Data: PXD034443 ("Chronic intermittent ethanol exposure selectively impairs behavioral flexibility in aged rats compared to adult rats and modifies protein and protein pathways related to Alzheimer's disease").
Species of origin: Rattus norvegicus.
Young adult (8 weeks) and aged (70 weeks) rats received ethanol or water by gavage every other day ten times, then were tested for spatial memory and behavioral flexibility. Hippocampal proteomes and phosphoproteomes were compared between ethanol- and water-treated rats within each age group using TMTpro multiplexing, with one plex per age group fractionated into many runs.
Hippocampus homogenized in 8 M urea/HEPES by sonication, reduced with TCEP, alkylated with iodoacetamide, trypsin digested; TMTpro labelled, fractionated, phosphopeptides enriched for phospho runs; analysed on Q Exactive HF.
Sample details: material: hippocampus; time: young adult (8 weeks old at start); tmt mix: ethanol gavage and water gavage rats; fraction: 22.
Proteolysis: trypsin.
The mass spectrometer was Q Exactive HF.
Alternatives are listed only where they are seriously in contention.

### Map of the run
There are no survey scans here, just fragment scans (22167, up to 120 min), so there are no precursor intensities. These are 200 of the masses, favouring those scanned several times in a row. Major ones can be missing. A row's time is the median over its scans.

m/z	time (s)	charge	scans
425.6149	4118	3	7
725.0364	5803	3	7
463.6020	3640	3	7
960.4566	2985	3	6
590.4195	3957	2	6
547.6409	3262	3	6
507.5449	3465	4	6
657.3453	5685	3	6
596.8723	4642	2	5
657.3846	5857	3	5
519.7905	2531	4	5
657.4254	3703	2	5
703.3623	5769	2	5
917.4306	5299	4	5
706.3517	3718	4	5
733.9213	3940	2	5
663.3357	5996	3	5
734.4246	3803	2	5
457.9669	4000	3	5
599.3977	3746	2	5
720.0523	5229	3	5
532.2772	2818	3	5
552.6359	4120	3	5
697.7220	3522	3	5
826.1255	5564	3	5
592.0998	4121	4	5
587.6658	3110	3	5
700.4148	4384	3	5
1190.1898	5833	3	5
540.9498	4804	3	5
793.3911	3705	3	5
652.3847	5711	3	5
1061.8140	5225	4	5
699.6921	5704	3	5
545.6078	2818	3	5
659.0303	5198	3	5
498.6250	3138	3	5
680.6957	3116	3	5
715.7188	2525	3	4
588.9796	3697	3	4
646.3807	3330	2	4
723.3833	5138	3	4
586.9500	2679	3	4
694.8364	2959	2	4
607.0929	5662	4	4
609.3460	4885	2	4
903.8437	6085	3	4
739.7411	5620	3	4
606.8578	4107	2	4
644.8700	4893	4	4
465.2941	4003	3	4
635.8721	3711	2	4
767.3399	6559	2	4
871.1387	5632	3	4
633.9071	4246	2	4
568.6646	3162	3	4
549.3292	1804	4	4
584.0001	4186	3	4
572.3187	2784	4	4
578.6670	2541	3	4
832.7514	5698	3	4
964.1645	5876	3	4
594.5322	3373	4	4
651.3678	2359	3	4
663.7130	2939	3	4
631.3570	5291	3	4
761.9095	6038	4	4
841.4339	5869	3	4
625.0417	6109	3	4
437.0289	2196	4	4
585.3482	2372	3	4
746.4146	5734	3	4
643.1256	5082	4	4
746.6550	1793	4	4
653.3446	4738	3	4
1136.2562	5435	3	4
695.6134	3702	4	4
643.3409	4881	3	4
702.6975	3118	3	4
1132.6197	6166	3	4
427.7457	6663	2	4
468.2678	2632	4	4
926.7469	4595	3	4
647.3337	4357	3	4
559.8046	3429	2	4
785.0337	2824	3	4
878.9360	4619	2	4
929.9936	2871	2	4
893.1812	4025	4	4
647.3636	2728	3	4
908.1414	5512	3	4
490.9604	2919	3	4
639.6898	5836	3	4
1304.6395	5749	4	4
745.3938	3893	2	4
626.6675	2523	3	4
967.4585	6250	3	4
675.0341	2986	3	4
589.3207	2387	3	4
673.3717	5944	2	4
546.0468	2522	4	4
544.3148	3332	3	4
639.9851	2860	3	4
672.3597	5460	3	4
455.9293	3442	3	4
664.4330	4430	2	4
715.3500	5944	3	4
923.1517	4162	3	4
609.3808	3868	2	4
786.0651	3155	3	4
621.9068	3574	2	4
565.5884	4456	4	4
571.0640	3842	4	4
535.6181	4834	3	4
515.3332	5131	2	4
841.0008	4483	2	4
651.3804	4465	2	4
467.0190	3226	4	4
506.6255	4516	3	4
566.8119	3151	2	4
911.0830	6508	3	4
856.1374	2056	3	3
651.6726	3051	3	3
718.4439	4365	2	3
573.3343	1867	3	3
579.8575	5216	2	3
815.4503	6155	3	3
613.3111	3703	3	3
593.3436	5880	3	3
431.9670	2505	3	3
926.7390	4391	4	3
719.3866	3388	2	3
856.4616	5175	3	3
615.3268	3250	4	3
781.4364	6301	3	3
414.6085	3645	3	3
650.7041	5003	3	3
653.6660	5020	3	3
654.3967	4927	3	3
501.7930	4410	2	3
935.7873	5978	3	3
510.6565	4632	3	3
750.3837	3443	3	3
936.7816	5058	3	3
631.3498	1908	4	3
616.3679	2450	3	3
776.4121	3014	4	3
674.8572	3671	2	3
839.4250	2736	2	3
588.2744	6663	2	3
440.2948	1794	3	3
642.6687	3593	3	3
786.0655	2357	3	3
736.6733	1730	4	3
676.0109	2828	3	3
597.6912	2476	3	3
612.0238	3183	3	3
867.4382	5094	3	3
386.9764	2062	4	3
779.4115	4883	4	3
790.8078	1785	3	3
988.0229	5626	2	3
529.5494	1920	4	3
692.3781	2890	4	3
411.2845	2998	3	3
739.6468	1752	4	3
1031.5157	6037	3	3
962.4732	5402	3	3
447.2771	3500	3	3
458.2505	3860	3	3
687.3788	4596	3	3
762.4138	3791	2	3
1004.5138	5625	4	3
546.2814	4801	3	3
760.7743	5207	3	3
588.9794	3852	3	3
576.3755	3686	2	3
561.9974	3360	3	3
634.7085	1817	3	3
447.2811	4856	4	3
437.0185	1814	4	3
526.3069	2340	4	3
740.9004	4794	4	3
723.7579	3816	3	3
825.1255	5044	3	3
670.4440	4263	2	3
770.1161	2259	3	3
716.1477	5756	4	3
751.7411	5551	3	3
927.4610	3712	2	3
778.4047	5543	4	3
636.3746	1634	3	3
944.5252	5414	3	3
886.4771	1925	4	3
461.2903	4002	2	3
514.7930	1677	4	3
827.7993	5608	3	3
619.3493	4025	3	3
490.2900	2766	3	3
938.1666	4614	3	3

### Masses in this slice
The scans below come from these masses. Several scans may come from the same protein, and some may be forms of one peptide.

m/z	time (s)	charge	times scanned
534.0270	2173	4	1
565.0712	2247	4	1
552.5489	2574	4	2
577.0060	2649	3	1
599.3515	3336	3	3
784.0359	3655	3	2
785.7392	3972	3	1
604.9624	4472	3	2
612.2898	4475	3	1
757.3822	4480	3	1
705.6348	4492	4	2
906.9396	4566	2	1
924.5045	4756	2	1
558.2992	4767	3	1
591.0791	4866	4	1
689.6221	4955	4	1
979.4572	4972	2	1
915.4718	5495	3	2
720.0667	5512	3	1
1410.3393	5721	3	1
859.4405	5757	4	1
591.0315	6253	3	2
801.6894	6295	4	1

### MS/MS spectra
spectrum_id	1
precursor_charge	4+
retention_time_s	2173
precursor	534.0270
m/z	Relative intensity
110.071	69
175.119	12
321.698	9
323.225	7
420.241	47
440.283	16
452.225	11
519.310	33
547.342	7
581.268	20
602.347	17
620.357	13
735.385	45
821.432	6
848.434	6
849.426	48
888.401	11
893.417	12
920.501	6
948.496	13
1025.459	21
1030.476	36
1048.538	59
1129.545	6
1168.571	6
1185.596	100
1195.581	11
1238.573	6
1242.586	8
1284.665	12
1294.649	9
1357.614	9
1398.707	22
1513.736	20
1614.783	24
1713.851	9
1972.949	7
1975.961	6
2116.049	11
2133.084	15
Peptide candidates: no reliable match

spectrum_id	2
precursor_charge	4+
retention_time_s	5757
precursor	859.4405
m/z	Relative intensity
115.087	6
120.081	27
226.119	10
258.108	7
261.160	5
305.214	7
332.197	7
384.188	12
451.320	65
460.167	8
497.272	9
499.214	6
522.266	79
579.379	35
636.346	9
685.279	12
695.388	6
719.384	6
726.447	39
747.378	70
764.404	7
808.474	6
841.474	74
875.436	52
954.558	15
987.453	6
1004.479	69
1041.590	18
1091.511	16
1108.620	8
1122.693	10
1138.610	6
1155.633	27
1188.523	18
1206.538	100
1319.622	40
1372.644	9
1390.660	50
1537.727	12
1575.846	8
Peptide candidates:
#1 [TMTpro]-GC[Carbamidomethyl]PQQESDIAFLIDGSGSINSIDFQK[TMTpro] [99%]
Protein: Integrin subunit alpha D (Itgam, A0A0G2K4L8)
Marked peaks:
120.081: imm(F)
226.119: int. PQ
258.108: int. QE
261.160: int. FL
305.214: intact tag
332.197: int. IAF
451.320: y1
460.167: int. QESD
522.266: b2
579.379: y2
685.279: int. PQQESD
719.384: a4
726.447: y3
747.378: b4
841.474: y4
875.436: b5
954.558: y5
987.453: b6-NH3
1004.479: b6
1041.590: y6
1091.511: b7
1138.610: y7-NH3
1155.633: y7
1188.523: b8-H2O
1206.538: b8
1319.622: b9
1372.644: b10-H2O
1390.660: b10
1537.727: b11

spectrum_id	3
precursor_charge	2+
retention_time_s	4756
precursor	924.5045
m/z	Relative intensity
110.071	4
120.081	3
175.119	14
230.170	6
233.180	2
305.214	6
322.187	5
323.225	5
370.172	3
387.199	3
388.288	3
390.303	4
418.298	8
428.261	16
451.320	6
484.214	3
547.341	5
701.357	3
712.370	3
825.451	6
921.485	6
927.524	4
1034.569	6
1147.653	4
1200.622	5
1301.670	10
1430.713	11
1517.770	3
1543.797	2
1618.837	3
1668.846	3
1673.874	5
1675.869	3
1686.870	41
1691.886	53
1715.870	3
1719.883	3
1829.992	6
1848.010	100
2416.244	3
Peptide candidates:
#1 [TMTpro]-LETGSELLSLNPDR [99%]
Protein: Ccdc186 (Ccdc186, A0ABZ3NNW6)
Marked peaks:
175.119: y1
305.214: intact tag
370.172: y3-NH3
387.199: y3
390.303: a1
418.298: b1
484.214: y4-NH3
547.341: b2
701.357: y6
921.485: b6
927.524: y8
1034.569: b7
1147.653: b8
1200.622: y11
1301.670: y12
1430.713: y13
1848.010: precursor

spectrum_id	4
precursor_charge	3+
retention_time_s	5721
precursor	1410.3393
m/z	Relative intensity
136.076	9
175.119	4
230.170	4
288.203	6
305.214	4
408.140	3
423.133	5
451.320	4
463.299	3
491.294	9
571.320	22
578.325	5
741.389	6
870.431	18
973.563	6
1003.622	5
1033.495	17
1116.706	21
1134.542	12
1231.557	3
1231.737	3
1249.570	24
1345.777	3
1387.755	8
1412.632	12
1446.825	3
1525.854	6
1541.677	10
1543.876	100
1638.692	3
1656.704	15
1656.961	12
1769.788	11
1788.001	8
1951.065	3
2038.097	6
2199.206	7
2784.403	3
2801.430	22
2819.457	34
Peptide candidates:
#1 [TMTpro]-WSYEYTDYEDLC[Carbamidomethyl]FDSYMIPTNDLK[TMTpro]PGELR [99%]
Protein: Cytochrome c oxidase subunit 2 (Mt-co2, Q5UAJ6)
Marked peaks:
136.076: imm(Y)
175.119: y1
288.203: y2
305.214: intact tag
408.140: int. DYE
423.133: int. C[Carbamidomethyl]FD
463.299: a1
491.294: b1
571.320: y5
578.325: b2
741.389: b3
870.431: b4
973.563: int. PTNDLK[TMTpro]
1003.622: y6
1033.495: b5
1116.706: y7
1134.542: b6
1231.557: b7-H2O
1231.737: y8
1249.570: b7
1345.777: y9
1412.632: b8
1446.825: y10
1525.854: y11-H2O
1541.677: b9
1543.876: y11
1638.692: b10-H2O
1656.704: b10
1656.961: y12
1769.788: b11
1788.001: y13
1951.065: y14
2038.097: y15

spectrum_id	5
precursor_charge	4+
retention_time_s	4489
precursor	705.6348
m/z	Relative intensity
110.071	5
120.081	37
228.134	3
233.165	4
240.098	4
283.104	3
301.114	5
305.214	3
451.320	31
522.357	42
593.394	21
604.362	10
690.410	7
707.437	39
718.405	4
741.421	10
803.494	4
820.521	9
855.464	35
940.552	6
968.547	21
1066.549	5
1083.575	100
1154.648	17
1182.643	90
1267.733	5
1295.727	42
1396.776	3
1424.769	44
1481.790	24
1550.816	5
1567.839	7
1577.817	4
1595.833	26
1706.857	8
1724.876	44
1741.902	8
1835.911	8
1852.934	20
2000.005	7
Peptide candidates:
#1 [TMTpro]-LGEHNIDVLEGNEQFINAAK[TMTpro] [99%]
Protein: Trypsin (P00761, Sus scrofa), a common contaminant
Marked peaks:
110.071: imm(H)
120.081: imm(F)
228.134: int. NI
283.104: int. EGN-H2O
301.114: int. EGN
305.214: intact tag
451.320: y1
522.357: y2
593.394: y3
604.362: b3
690.410: y4-NH3
707.437: y4
741.421: b4
803.494: y5-NH3
820.521: y5
855.464: b5
940.552: a6
968.547: b6
1066.549: b7-NH3
1083.575: b7
1154.648: a8
1182.643: b8
1267.733: a9
1295.727: b9
1396.776: a10
1424.769: b10
1481.790: b11
1567.839: a12
1577.817: b12-H2O
1595.833: b12
1706.857: b13-H2O
1724.876: b13
1835.911: b14-NH3
1852.934: b14
2000.005: b15

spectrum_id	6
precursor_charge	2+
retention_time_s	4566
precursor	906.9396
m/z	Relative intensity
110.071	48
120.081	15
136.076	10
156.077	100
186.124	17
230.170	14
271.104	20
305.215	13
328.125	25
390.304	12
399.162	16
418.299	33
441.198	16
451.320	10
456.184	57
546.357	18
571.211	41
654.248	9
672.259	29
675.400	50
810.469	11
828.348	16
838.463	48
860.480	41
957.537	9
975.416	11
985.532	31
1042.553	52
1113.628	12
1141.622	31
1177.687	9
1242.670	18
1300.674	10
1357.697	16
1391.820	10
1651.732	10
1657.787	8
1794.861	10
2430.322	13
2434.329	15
Peptide candidates:
#1 [TMTpro]-LQEYFGVTDGAGDH [99%]
Protein: Inosine triphosphate pyrophosphatase (Itpa, D3ZW55)
Marked peaks:
110.071: imm(H)
120.081: imm(F)
136.076: imm(Y)
156.077: y1
271.104: y2
305.215: intact tag
328.125: y3
390.304: a1
399.162: y4
418.299: b1
456.184: y5
546.357: b2
571.211: y6
654.248: y7-H2O
672.259: y7
675.400: b3
810.469: a4
828.348: y9
838.463: b4
957.537: a5
975.416: y10
985.532: b5
1042.553: b6
1113.628: a7
1141.622: b7
1242.670: b8
1357.697: b9

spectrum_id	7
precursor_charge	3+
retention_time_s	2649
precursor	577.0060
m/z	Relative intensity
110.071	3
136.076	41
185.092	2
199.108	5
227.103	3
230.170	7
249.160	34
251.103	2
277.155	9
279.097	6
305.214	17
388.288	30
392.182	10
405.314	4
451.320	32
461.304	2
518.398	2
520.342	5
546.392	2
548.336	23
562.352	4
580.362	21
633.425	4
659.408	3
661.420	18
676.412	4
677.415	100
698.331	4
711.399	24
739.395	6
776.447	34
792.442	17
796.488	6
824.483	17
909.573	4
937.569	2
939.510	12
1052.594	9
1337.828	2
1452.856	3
Peptide candidates:
#1 LYDK[TMTpro]IDPEK[TMTpro] [99%]
Protein: Acyl carrier protein (Ndufab1, A0ABK0LSE6)
Marked peaks:
136.076: imm(Y)
199.108: int. PE-CO
227.103: int. PE
249.160: a2
251.103: int. YD-CO
277.155: b2
279.097: int. YD
305.214: intact tag
392.182: b3
451.320: y1
518.398: int. K[TMTpro]I-CO
520.342: int. DK[TMTpro]-CO
546.392: int. K[TMTpro]I
548.336: int. DK[TMTpro]
562.352: y2-H2O
580.362: y2
659.408: y3-H2O
661.420: int. DK[TMTpro]I
677.415: y3
711.399: int. YDK[TMTpro]
776.447: int. DK[TMTpro]ID
792.442: y4
796.488: a4
824.483: b4
909.573: a5
937.569: b5
1052.594: b6
1337.828: y6
1452.856: y7

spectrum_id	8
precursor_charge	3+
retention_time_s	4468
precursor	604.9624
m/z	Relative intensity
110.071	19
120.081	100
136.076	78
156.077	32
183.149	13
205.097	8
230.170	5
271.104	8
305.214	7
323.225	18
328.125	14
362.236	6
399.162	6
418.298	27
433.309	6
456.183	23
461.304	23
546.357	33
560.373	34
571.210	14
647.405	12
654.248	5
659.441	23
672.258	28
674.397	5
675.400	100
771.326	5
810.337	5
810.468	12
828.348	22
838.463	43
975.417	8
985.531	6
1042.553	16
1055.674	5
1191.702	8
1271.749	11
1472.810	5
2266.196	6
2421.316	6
The same neutral mass as scan 6, at another charge, but 2 min earlier. Recurring here: scan 6's y2, y3, y4, y5, y6, y7, y9 and y10.
Peptide candidates:
#1 [TMTpro]-LQEYFGVTDGAGDH [99%]
Protein: Inosine triphosphate pyrophosphatase (Itpa, D3ZW55)
Marked peaks:
110.071: imm(H)
120.081: imm(F)
136.076: imm(Y)
156.077: y1
205.097: int. FG
271.104: y2
305.214: intact tag
328.125: y3
399.162: y4
418.298: b1
456.183: y5
546.357: b2
571.210: y6
647.405: a3
654.248: y7-H2O
672.258: y7
675.400: b3
771.326: y8
810.337: y9-H2O
810.468: a4
828.348: y9
838.463: b4
975.417: y10
985.531: b5
1042.553: b6

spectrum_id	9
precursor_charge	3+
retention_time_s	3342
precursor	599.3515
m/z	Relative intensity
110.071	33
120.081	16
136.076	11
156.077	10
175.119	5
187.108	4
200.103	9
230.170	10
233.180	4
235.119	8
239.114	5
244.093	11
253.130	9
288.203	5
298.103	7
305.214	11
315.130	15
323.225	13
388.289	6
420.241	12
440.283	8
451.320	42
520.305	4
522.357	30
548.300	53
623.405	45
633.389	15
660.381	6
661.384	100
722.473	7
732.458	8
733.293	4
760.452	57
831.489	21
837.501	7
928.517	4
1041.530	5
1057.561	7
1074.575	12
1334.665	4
Peptide candidates:
#1 [TMTpro]-DQLVAQDVTAK[TMTpro] [99%]
Protein: Ccdc186 (Ccdc186, A0ABZ3NNW6)
Marked peaks:
200.103: int. AQ
244.093: int. QD
305.214: intact tag
315.130: int. AQD
420.241: b1
451.320: y1
520.305: a2
522.357: y2
548.300: b2
623.405: y3
633.389: a3
661.384: b3
722.473: y4
732.458: a4
760.452: b4
831.489: b5
837.501: y5
1074.575: b7

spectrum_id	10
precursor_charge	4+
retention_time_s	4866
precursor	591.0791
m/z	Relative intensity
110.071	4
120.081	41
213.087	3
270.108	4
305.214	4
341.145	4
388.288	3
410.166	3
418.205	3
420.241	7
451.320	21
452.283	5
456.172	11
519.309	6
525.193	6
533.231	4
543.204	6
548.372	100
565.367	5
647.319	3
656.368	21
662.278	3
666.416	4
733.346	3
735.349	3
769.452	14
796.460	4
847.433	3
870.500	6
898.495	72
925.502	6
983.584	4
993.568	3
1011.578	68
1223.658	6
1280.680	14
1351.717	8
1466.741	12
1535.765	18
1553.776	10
Peptide candidates:
#1 [TMTpro]-DVHLEIPDGADSFIPK[TMTpro] [99%]
Protein: RAB11-binding protein RELCH (Relch, A0A8I5ZRA1)
Marked peaks:
110.071: imm(H)
120.081: imm(F)
213.087: int. PD
270.108: int. PDG
305.214: intact tag
341.145: int. PDGA
420.241: b1
451.320: y1
456.172: int. PDGAD
519.309: b2
543.204: int. PDGADS
548.372: y2
656.368: b3
769.452: b4
870.500: a5
898.495: b5
983.584: a6
993.568: b6-H2O
1011.578: b6
1223.658: b8
1280.680: b9
1351.717: b10
1466.741: b11
1535.765: b12-H2O
1553.776: b12
Looks chimeric with: [TMTpro]-FLTEELSLDQDR [z=3] - y3 418.205, y4 533.231, b2 565.367, b3 666.416, y6 733.346

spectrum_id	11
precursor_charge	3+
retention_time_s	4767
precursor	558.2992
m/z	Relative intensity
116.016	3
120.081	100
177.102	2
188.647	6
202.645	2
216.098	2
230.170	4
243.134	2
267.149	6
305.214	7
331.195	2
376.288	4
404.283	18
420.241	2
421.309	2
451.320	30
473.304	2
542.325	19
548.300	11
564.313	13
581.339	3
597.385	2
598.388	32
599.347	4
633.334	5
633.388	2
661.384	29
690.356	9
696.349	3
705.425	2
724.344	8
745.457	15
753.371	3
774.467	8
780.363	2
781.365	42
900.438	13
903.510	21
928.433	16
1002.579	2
Peptide candidates:
#1 [TMTpro]-VC[Carbamidomethyl]C[Carbamidomethyl]GFFFK[TMTpro] [99%]
Protein: Calmodulin-regulated spectrin-associated protein 2 (Camsap2, D4AEC2)
Marked peaks:
120.081: imm(F)
305.214: intact tag
376.288: a1
404.283: b1
451.320: y1
564.313: b2
598.388: y2
696.349: a3
724.344: b3
745.457: y3
753.371: a4
781.365: b4
900.438: a5
928.433: b5

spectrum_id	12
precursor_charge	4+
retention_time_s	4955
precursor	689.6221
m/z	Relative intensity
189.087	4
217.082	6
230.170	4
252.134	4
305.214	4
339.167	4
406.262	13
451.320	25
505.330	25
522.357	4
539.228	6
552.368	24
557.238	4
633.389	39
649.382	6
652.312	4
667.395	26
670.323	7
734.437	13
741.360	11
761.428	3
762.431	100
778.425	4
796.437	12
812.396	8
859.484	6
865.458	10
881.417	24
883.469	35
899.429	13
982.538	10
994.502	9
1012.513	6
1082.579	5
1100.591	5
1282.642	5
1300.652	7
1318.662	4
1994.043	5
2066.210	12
Peptide candidates:
#1 [TMTpro]-TVQEPPGSMSIAASLVSEDTK[TMTpro] [99%]
Protein: RAB11-binding protein RELCH (Relch, A0A8I5ZRA1)
Marked peaks:
189.087: int. SE-CO
217.082: int. SE
252.134: int. PPG
305.214: intact tag
339.167: int. PPGS
406.262: b1
451.320: y1
505.330: b2
552.368: y2
557.238: int. PPGSMS
633.389: b3
649.382: y3-H2O
667.395: y3
734.437: a4
762.431: b4
778.425: y4-H2O
796.437: y4
859.484: b5
865.458: y5-H2O
883.469: y5
982.538: y6
1082.579: b8-H2O
1100.591: b8
1300.652: b10-H2O
1318.662: b10
1994.043: y17

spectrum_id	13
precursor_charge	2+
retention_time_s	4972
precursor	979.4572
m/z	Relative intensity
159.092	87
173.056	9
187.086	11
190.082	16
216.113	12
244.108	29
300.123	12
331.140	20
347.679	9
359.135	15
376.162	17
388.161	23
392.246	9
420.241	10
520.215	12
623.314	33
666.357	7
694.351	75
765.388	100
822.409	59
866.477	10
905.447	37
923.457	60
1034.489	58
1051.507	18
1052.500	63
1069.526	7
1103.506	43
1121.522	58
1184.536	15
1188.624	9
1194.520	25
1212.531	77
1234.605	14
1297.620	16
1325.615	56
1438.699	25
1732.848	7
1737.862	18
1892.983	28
Peptide candidates:
#1 [TMTpro]-SC[Carbamidomethyl]AAAGTEC[Carbamidomethyl]LISGWGN [99%]
Protein: Trypsin (P00761, Sus scrofa), a common contaminant
Marked peaks:
159.092: imm(W)
173.056: y2-NH3
190.082: y2
216.113: int. GW-CO
244.108: int. GW
331.140: int. SGW
359.135: y3-NH3
376.162: y3
388.161: int. SGWG
392.246: b1
520.215: y5
623.314: b3
666.357: a4
694.351: b4
765.388: b5
822.409: b6
905.447: b7-H2O
923.457: b7
1034.489: b8-H2O
1052.500: b8
1184.536: a9
1194.520: b9-H2O
1212.531: b9
1297.620: a10
1325.615: b10
1438.699: b11

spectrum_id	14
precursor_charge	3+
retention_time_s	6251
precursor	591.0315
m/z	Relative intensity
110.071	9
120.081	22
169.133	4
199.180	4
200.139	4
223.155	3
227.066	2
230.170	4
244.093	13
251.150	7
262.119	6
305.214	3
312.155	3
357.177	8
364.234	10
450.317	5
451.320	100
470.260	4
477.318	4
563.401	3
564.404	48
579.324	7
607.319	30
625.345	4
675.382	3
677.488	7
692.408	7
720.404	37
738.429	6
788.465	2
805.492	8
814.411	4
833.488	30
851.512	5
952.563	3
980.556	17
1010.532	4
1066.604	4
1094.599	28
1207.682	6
Peptide candidates:
#1 DQLLHILFNLIK[TMTpro] [99%]
Protein: RAB11-binding protein RELCH (Relch, A0A8I5ZRA1)
Marked peaks:
110.071: imm(H)
120.081: imm(F)
223.155: int. LH-CO
227.066: b2-NH3
244.093: b2
251.150: int. LH
262.119: int. FN
305.214: intact tag
357.177: b3
364.234: int. LLH
451.320: y1
470.260: b4
477.318: int. LLHI
564.404: y2
579.324: a5
607.319: b5
677.488: y3
692.408: a6
720.404: b6
805.492: a7
833.488: b7
952.563: a8
980.556: b8
1066.604: a9
1094.599: b9
1207.682: b10

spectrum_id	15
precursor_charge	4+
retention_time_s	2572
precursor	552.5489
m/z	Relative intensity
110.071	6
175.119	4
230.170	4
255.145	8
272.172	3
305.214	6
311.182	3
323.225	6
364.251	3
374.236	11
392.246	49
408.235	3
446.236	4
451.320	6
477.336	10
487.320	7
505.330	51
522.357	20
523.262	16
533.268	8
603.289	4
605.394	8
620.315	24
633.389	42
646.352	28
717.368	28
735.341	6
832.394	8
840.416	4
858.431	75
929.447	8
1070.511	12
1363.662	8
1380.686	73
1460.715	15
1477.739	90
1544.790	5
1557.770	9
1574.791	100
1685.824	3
Peptide candidates:
#1 [TMTpro]-SLQPPPGRPDPDLSSSPR [99%]
Protein: Serine/threonine-protein kinase BRSK1 (Brsk1, B2DD29)
Marked peaks:
175.119: y1
255.145: y2-NH3
272.172: y2
305.214: intact tag
311.182: int. PGR
364.251: a1
392.246: b1
408.235: int. PPGR
446.236: y4
477.336: a2
487.320: b2-H2O
505.330: b2
523.262: int. PGRPD
533.268: y5
605.394: a3
620.315: int. PPGRPD
633.389: b3
646.352: y6
840.416: y8-H2O
858.431: y8
1070.511: y10
1363.662: y13-NH3
1380.686: y13
1460.715: y14-NH3
1477.739: y14
1544.790: b12-NH3
1557.770: y15-NH3
1574.791: y15
1685.824: y16-NH3

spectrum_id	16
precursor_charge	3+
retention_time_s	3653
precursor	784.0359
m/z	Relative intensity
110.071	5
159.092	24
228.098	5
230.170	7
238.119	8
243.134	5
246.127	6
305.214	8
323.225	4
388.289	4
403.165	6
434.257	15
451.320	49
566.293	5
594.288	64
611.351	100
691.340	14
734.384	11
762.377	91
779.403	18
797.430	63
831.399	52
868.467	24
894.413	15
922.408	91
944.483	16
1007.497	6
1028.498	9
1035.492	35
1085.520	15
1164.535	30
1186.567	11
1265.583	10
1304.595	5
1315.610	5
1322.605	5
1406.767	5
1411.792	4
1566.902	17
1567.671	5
Peptide candidates:
#1 [TMTpro]-EC[Carbamidomethyl]PAC[Carbamidomethyl]IETGC[Carbamidomethyl]AWC[Carbamidomethyl]K[TMTpro] [99%]
Protein: Plexin C1 (Plxnc1, A0A8I5ZKT8)
Marked peaks:
159.092: imm(W)
243.134: int. IE
305.214: intact tag
403.165: int. C[Carbamidomethyl]IE
434.257: b1
451.320: y1
566.293: a2
594.288: b2
611.351: y2
691.340: b3
734.384: a4
762.377: b4
797.430: y3
868.467: y4
894.413: a5
922.408: b5
1007.497: a6
1028.498: y5
1035.492: b6
1085.520: y6
1164.535: b7
1186.567: y7
1265.583: b8
1304.595: b9-H2O
1315.610: y8
1322.605: b9

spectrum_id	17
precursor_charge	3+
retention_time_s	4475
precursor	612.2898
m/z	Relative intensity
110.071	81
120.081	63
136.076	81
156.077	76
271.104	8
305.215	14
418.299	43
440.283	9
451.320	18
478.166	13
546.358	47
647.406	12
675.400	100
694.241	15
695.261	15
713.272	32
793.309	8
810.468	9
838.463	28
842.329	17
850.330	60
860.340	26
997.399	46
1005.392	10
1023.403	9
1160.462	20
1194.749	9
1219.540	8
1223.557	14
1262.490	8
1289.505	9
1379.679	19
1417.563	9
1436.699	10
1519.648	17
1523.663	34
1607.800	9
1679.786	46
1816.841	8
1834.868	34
Compared with scan 8, this peptide measures about 21.98 Da heavier. Recurring here: scan 8's b1, b2, b3, b4, y1 and y2. Moved by the same mass: scan 8's y7 to 694.241, y8 to 793.309, y9 to 850.330, y10 to 997.399.
Peptide candidates:
#1 [TMTpro]-LQEYFGVTDGAGDH + a sodium ion in place of a proton (+21.982 Da) (site open) [90%]
Protein: Inosine triphosphate pyrophosphatase (Itpa, D3ZW55)
Marked peaks:
110.071: imm(H)
120.081: imm(F)
136.076: imm(Y)
156.077: y1
271.104: y2
305.215: intact tag
418.299: b1
546.358: b2
647.406: a3
675.400: b3
694.241: y7
793.309: y8
810.468: a4
838.463: b4
850.330: y9
997.399: y10
1160.462: y11
1289.505: y12
1379.679: b9
1417.563: y13
1436.699: b10
1679.786: b13

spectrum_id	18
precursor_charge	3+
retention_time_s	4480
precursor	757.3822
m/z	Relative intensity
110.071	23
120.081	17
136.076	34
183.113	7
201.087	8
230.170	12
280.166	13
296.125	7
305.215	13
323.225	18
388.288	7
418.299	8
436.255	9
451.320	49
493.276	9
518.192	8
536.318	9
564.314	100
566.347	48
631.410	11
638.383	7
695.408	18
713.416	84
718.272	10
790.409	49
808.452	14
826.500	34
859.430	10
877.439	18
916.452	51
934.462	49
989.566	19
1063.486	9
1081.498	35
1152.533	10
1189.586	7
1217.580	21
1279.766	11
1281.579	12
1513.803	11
Peptide candidates:
#1 [TMTpro]-MGAPESGM[Oxidation]AEYLFDK[TMTpro] [99%]
Protein: Ferritin (Fth1, Q5FVS1)
Marked peaks:
120.081: imm(F)
136.076: imm(Y)
201.087: int. AE
305.215: intact tag
436.255: b1
451.320: y1
493.276: b2
518.192: int. PESGM[Oxidation]
536.318: a3
564.314: b3
566.347: y2
695.408: y3-H2O
713.416: y3
790.409: b5
826.500: y4
859.430: b6-H2O
877.439: b6
916.452: b7-H2O
934.462: b7
989.566: y5
1063.486: b8-H2O
1081.498: b8
1152.533: b9
1217.580: b10-CH4SO
1281.579: b10

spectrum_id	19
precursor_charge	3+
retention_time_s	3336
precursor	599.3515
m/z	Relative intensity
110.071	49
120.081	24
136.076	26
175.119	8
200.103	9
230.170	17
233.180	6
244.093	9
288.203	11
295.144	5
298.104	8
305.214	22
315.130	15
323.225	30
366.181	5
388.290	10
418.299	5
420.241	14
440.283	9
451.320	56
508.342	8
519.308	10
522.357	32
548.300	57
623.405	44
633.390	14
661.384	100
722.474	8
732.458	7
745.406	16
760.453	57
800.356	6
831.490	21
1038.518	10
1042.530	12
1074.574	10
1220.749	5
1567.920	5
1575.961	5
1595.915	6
The same precursor as scan 9 and at about the same time. Recurring here: that scan's b3, b4, b5, b7, y1, y2, y3 and y4.
Peptide candidates:
#1 [TMTpro]-DQLVAQDVTAK[TMTpro] [99%]
Protein: Ccdc186 (Ccdc186, A0ABZ3NNW6)
Marked peaks:
200.103: int. AQ
244.093: int. QD
305.214: intact tag
315.130: int. AQD
420.241: b1
451.320: y1
522.357: y2
548.300: b2
623.405: y3
633.390: a3
661.384: b3
722.474: y4
732.458: a4
760.453: b4
831.490: b5
1074.574: b7

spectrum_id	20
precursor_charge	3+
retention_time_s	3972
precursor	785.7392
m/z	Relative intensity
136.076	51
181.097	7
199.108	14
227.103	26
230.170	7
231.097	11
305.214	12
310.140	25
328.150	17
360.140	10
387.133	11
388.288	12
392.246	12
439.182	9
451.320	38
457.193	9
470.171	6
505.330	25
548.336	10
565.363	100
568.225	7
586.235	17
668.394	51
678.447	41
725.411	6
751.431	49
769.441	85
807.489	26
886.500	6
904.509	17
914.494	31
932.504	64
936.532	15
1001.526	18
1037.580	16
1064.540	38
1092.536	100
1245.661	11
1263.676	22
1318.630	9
Peptide candidates:
#1 [TMTpro]-SLYTYC[Carbamidomethyl]PETEEINK[TMTpro] [99%]
Protein: Calmodulin-regulated spectrin-associated protein 2 (Camsap2, D4AEC2)
Marked peaks:
136.076: imm(Y)
199.108: int. PE-CO
227.103: int. PE
231.097: int. ET
305.214: intact tag
310.140: int. PET-H2O
328.150: int. PET
360.140: int. ETE
387.133: int. C[Carbamidomethyl]PE
392.246: b1
451.320: y1
457.193: int. PETE
505.330: b2
548.336: y2-NH3
565.363: y2
586.235: int. PETEE
668.394: b3
678.447: y3
751.431: b4-H2O
769.441: b4
807.489: y4
904.509: a5
914.494: b5-H2O
932.504: b5
936.532: y5
1037.580: y6
1064.540: a6
1092.536: b6
1245.661: y8-H2O
1263.676: y8
1318.630: b8

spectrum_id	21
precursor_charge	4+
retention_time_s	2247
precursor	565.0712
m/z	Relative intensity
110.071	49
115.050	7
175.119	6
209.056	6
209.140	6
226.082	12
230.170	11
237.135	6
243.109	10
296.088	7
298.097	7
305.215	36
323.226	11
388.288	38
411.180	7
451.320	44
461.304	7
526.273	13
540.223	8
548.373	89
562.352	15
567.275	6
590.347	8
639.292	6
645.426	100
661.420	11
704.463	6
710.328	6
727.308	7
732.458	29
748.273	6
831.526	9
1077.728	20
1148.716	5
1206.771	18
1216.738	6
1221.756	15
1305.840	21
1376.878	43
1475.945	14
Peptide candidates:
#1 NQELC[Carbamidomethyl]HVAVEK[TMTpro]PPK[TMTpro] [99%]
Protein: Plexin C1 (Plxnc1, A0A8I5ZKT8)
Marked peaks:
110.071: imm(H)
209.140: int. HV-CO
226.082: b2-NH3
237.135: int. HV
243.109: b2
298.097: int. C[Carbamidomethyl]H
305.215: intact tag
411.180: int. LC[Carbamidomethyl]H
451.320: y1
540.223: int. ELC[Carbamidomethyl]H
548.373: y2
562.352: int. EK[TMTpro]
645.426: y3
661.420: int. VEK[TMTpro]
732.458: int. AVEK[TMTpro]
1077.728: y4
1206.771: y5
1305.840: y6
1376.878: y7
1475.945: y8

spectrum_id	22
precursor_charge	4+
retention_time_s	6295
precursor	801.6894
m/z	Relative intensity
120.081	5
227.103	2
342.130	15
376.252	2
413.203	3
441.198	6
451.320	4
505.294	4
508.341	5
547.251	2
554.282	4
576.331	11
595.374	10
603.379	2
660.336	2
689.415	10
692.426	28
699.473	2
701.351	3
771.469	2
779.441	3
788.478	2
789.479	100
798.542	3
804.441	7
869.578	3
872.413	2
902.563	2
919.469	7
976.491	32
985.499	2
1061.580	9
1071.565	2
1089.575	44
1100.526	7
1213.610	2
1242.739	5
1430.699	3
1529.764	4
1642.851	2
Peptide candidates:
#1 [TMTpro]-AEALDDGLPEDVLFGNLDLLPPSGK[TMTpro] [99%]
Protein: Cell cycle and apoptosis regulator 2 (Ccar2, F1LM55)
Marked peaks:
120.081: imm(F)
227.103: int. PE
342.130: int. PED
376.252: b1
441.198: int. PEDV
451.320: y1
505.294: b2
508.341: y2
554.282: int. PEDVL
576.331: b3
595.374: y3
689.415: b4
692.426: y4
701.351: int. PEDVLF
771.469: y5-H2O
789.479: y5
804.441: b5
902.563: y6
919.469: b6
976.491: b7
1061.580: a8
1071.565: b8-H2O
1089.575: b8
1430.699: b11
1529.764: b12
1642.851: b13

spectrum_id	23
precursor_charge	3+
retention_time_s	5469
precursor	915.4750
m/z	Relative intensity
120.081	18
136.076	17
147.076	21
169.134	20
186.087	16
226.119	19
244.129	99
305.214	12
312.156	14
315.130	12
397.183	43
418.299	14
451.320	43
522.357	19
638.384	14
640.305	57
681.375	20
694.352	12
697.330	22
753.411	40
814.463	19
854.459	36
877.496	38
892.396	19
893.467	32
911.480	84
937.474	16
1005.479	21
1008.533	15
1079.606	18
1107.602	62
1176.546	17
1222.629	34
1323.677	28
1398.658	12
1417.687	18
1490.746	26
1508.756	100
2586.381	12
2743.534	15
Peptide candidates:
#1 [TMTpro]-LGYDTGPVDTQGVLSPSLPQGNPQ [99%]
Protein: B9 domain-containing protein 1 (B9d1, P0C5J2)
Marked peaks:
136.076: imm(Y)
147.076: y1
186.087: int. QG
226.119: y2-H2O
244.129: y2
305.214: intact tag
312.156: int. PVD
397.183: y4-H2O
418.299: b1
638.384: b3
640.305: y6
753.411: b4
854.459: b5
893.467: b6-H2O
911.480: b6
937.474: y9
1008.533: b7
1079.606: a8
1107.602: b8
1222.629: b9
1323.677: b10
1490.746: b12-H2O
1508.756: b12

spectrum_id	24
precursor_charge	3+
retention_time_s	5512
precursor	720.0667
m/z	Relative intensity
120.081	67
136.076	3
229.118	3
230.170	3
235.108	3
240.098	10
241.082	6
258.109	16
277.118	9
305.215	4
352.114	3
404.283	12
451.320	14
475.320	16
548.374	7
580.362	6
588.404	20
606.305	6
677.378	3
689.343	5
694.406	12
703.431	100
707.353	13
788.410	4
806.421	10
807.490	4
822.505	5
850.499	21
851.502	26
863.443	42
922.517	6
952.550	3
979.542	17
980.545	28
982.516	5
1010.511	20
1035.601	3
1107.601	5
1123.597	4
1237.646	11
Peptide candidates:
#1 [TMTpro]-EGDTVGFLLDLNEK[TMTpro] [99%]
Protein: Ring finger and SPRY domain containing 1 (Rspry1, A0A0G2K1G4)
Marked peaks:
120.081: imm(F)
305.215: intact tag
451.320: y1
580.362: y2
606.305: b3
677.378: y3-NH3
689.343: b4-H2O
694.406: y3
707.353: b4
788.410: b5-H2O
806.421: b5
807.490: y4
863.443: b6
922.517: y5
982.516: a7
1010.511: b7
1035.601: y6
1123.597: b8

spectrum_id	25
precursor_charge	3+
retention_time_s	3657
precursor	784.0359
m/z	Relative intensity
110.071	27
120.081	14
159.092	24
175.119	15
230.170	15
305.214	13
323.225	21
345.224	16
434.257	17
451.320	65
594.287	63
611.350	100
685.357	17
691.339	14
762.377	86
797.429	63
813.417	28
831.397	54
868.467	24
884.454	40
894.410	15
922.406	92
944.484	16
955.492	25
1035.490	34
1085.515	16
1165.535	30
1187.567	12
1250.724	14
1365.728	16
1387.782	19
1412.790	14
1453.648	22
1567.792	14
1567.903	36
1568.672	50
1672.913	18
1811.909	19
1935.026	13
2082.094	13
The same precursor as scan 16 and at about the same time. Shared peaks include scan 16's b4, b5, b6, y1, y2, y3, y4 and y6.
Peptide candidates:
#1 [TMTpro]-EC[Carbamidomethyl]PAC[Carbamidomethyl]IETGC[Carbamidomethyl]AWC[Carbamidomethyl]K[TMTpro] [99%]
Protein: Plexin C1 (Plxnc1, A0A8I5ZKT8)
Marked peaks:
159.092: imm(W)
305.214: intact tag
434.257: b1
451.320: y1
594.287: b2
611.350: y2
691.339: b3
762.377: b4
797.429: y3
868.467: y4
894.410: a5
922.406: b5
1035.490: b6
1085.515: y6

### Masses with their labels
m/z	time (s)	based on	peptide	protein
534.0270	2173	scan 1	no label	-
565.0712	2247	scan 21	NQELC[Carbamidomethyl]HVAVEK[TMTpro]PPK[TMTpro]	Plxnc1
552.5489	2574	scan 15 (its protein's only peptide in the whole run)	[TMTpro]-SLQPPPGRPDPDLSSSPR	Brsk1 (rests on one peptide)
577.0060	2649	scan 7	LYDK[TMTpro]IDPEK[TMTpro]	Ndufab1
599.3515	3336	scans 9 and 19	[TMTpro]-DQLVAQDVTAK[TMTpro]	Ccdc186
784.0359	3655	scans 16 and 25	[TMTpro]-EC[Carbamidomethyl]PAC[Carbamidomethyl]IETGC[Carbamidomethyl]AWC[Carbamidomethyl]K[TMTpro]	Plxnc1
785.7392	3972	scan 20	[TMTpro]-SLYTYC[Carbamidomethyl]PETEEINK[TMTpro]	Camsap2
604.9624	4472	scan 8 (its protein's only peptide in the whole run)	[TMTpro]-LQEYFGVTDGAGDH	Itpa (rests on one peptide)
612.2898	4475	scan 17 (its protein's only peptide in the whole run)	[TMTpro]-LQEYFGVTDGAGDH plus a sodium ion in place of a proton (+21.982 Da), site not determined	Itpa (rests on one peptide)
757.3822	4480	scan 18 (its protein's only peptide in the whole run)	[TMTpro]-MGAPESGM[Oxidation]AEYLFDK[TMTpro]	Fth1 (rests on one peptide)
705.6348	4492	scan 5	[TMTpro]-LGEHNIDVLEGNEQFINAAK[TMTpro]	Trypsin (P00761) of Sus scrofa, a contaminant
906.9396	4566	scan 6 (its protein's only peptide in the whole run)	[TMTpro]-LQEYFGVTDGAGDH	Itpa (rests on one peptide)
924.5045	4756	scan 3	[TMTpro]-LETGSELLSLNPDR	Ccdc186
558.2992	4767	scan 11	[TMTpro]-VC[Carbamidomethyl]C[Carbamidomethyl]GFFFK[TMTpro]	Camsap2
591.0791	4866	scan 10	[TMTpro]-DVHLEIPDGADSFIPK[TMTpro]	Relch
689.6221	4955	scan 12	[TMTpro]-TVQEPPGSMSIAASLVSEDTK[TMTpro]	Relch
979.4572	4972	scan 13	[TMTpro]-SC[Carbamidomethyl]AAAGTEC[Carbamidomethyl]LISGWGN	Trypsin (P00761) of Sus scrofa, a contaminant
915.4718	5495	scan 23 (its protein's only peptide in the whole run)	[TMTpro]-LGYDTGPVDTQGVLSPSLPQGNPQ	B9d1 (rests on one peptide)
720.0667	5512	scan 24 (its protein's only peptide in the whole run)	[TMTpro]-EGDTVGFLLDLNEK[TMTpro]	Rspry1 (rests on one peptide)
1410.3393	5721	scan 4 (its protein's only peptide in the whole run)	[TMTpro]-WSYEYTDYEDLC[Carbamidomethyl]FDSYMIPTNDLK[TMTpro]PGELR	Mt-co2 (rests on one peptide)
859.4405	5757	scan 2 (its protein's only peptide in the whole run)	[TMTpro]-GC[Carbamidomethyl]PQQESDIAFLIDGSGSINSIDFQK[TMTpro]	Itgam (rests on one peptide)
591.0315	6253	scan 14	DQLLHILFNLIK[TMTpro]	Relch
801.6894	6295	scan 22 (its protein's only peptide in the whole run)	[TMTpro]-AEALDDGLPEDVLFGNLDLLPPSGK[TMTpro]	Ccar2 (rests on one peptide)

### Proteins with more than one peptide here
- Scans 3, 9 and 19: 2 peptides of Ccdc186 (Ccdc186, A0ABZ3NNW6). These scans cover residues 56-69 and 294-304 of its 922 residues.
- Scans 5 and 13: 2 peptides of Trypsin (P00761, Sus scrofa), a common contaminant. These scans cover residues 58-77 and 116-131 of its 231 residues.
- Scans 10, 12 and 14: 3 peptides of RAB11-binding protein RELCH (Relch, A0A8I5ZRA1). These scans cover residues 437-452, 570-581 and 1181-1201 of its 1226 residues.
- Scans 11 and 20: 2 peptides of Calmodulin-regulated spectrin-associated protein 2 (Camsap2, D4AEC2). These scans cover residues 1140-1147 and 1392-1405 of its 1470 residues.
- Scans 16, 21 and 25: 2 peptides of Plexin C1 (Plxnc1, A0A8I5ZKT8). These scans cover residues 781-794 and 814-827 of its 1759 residues.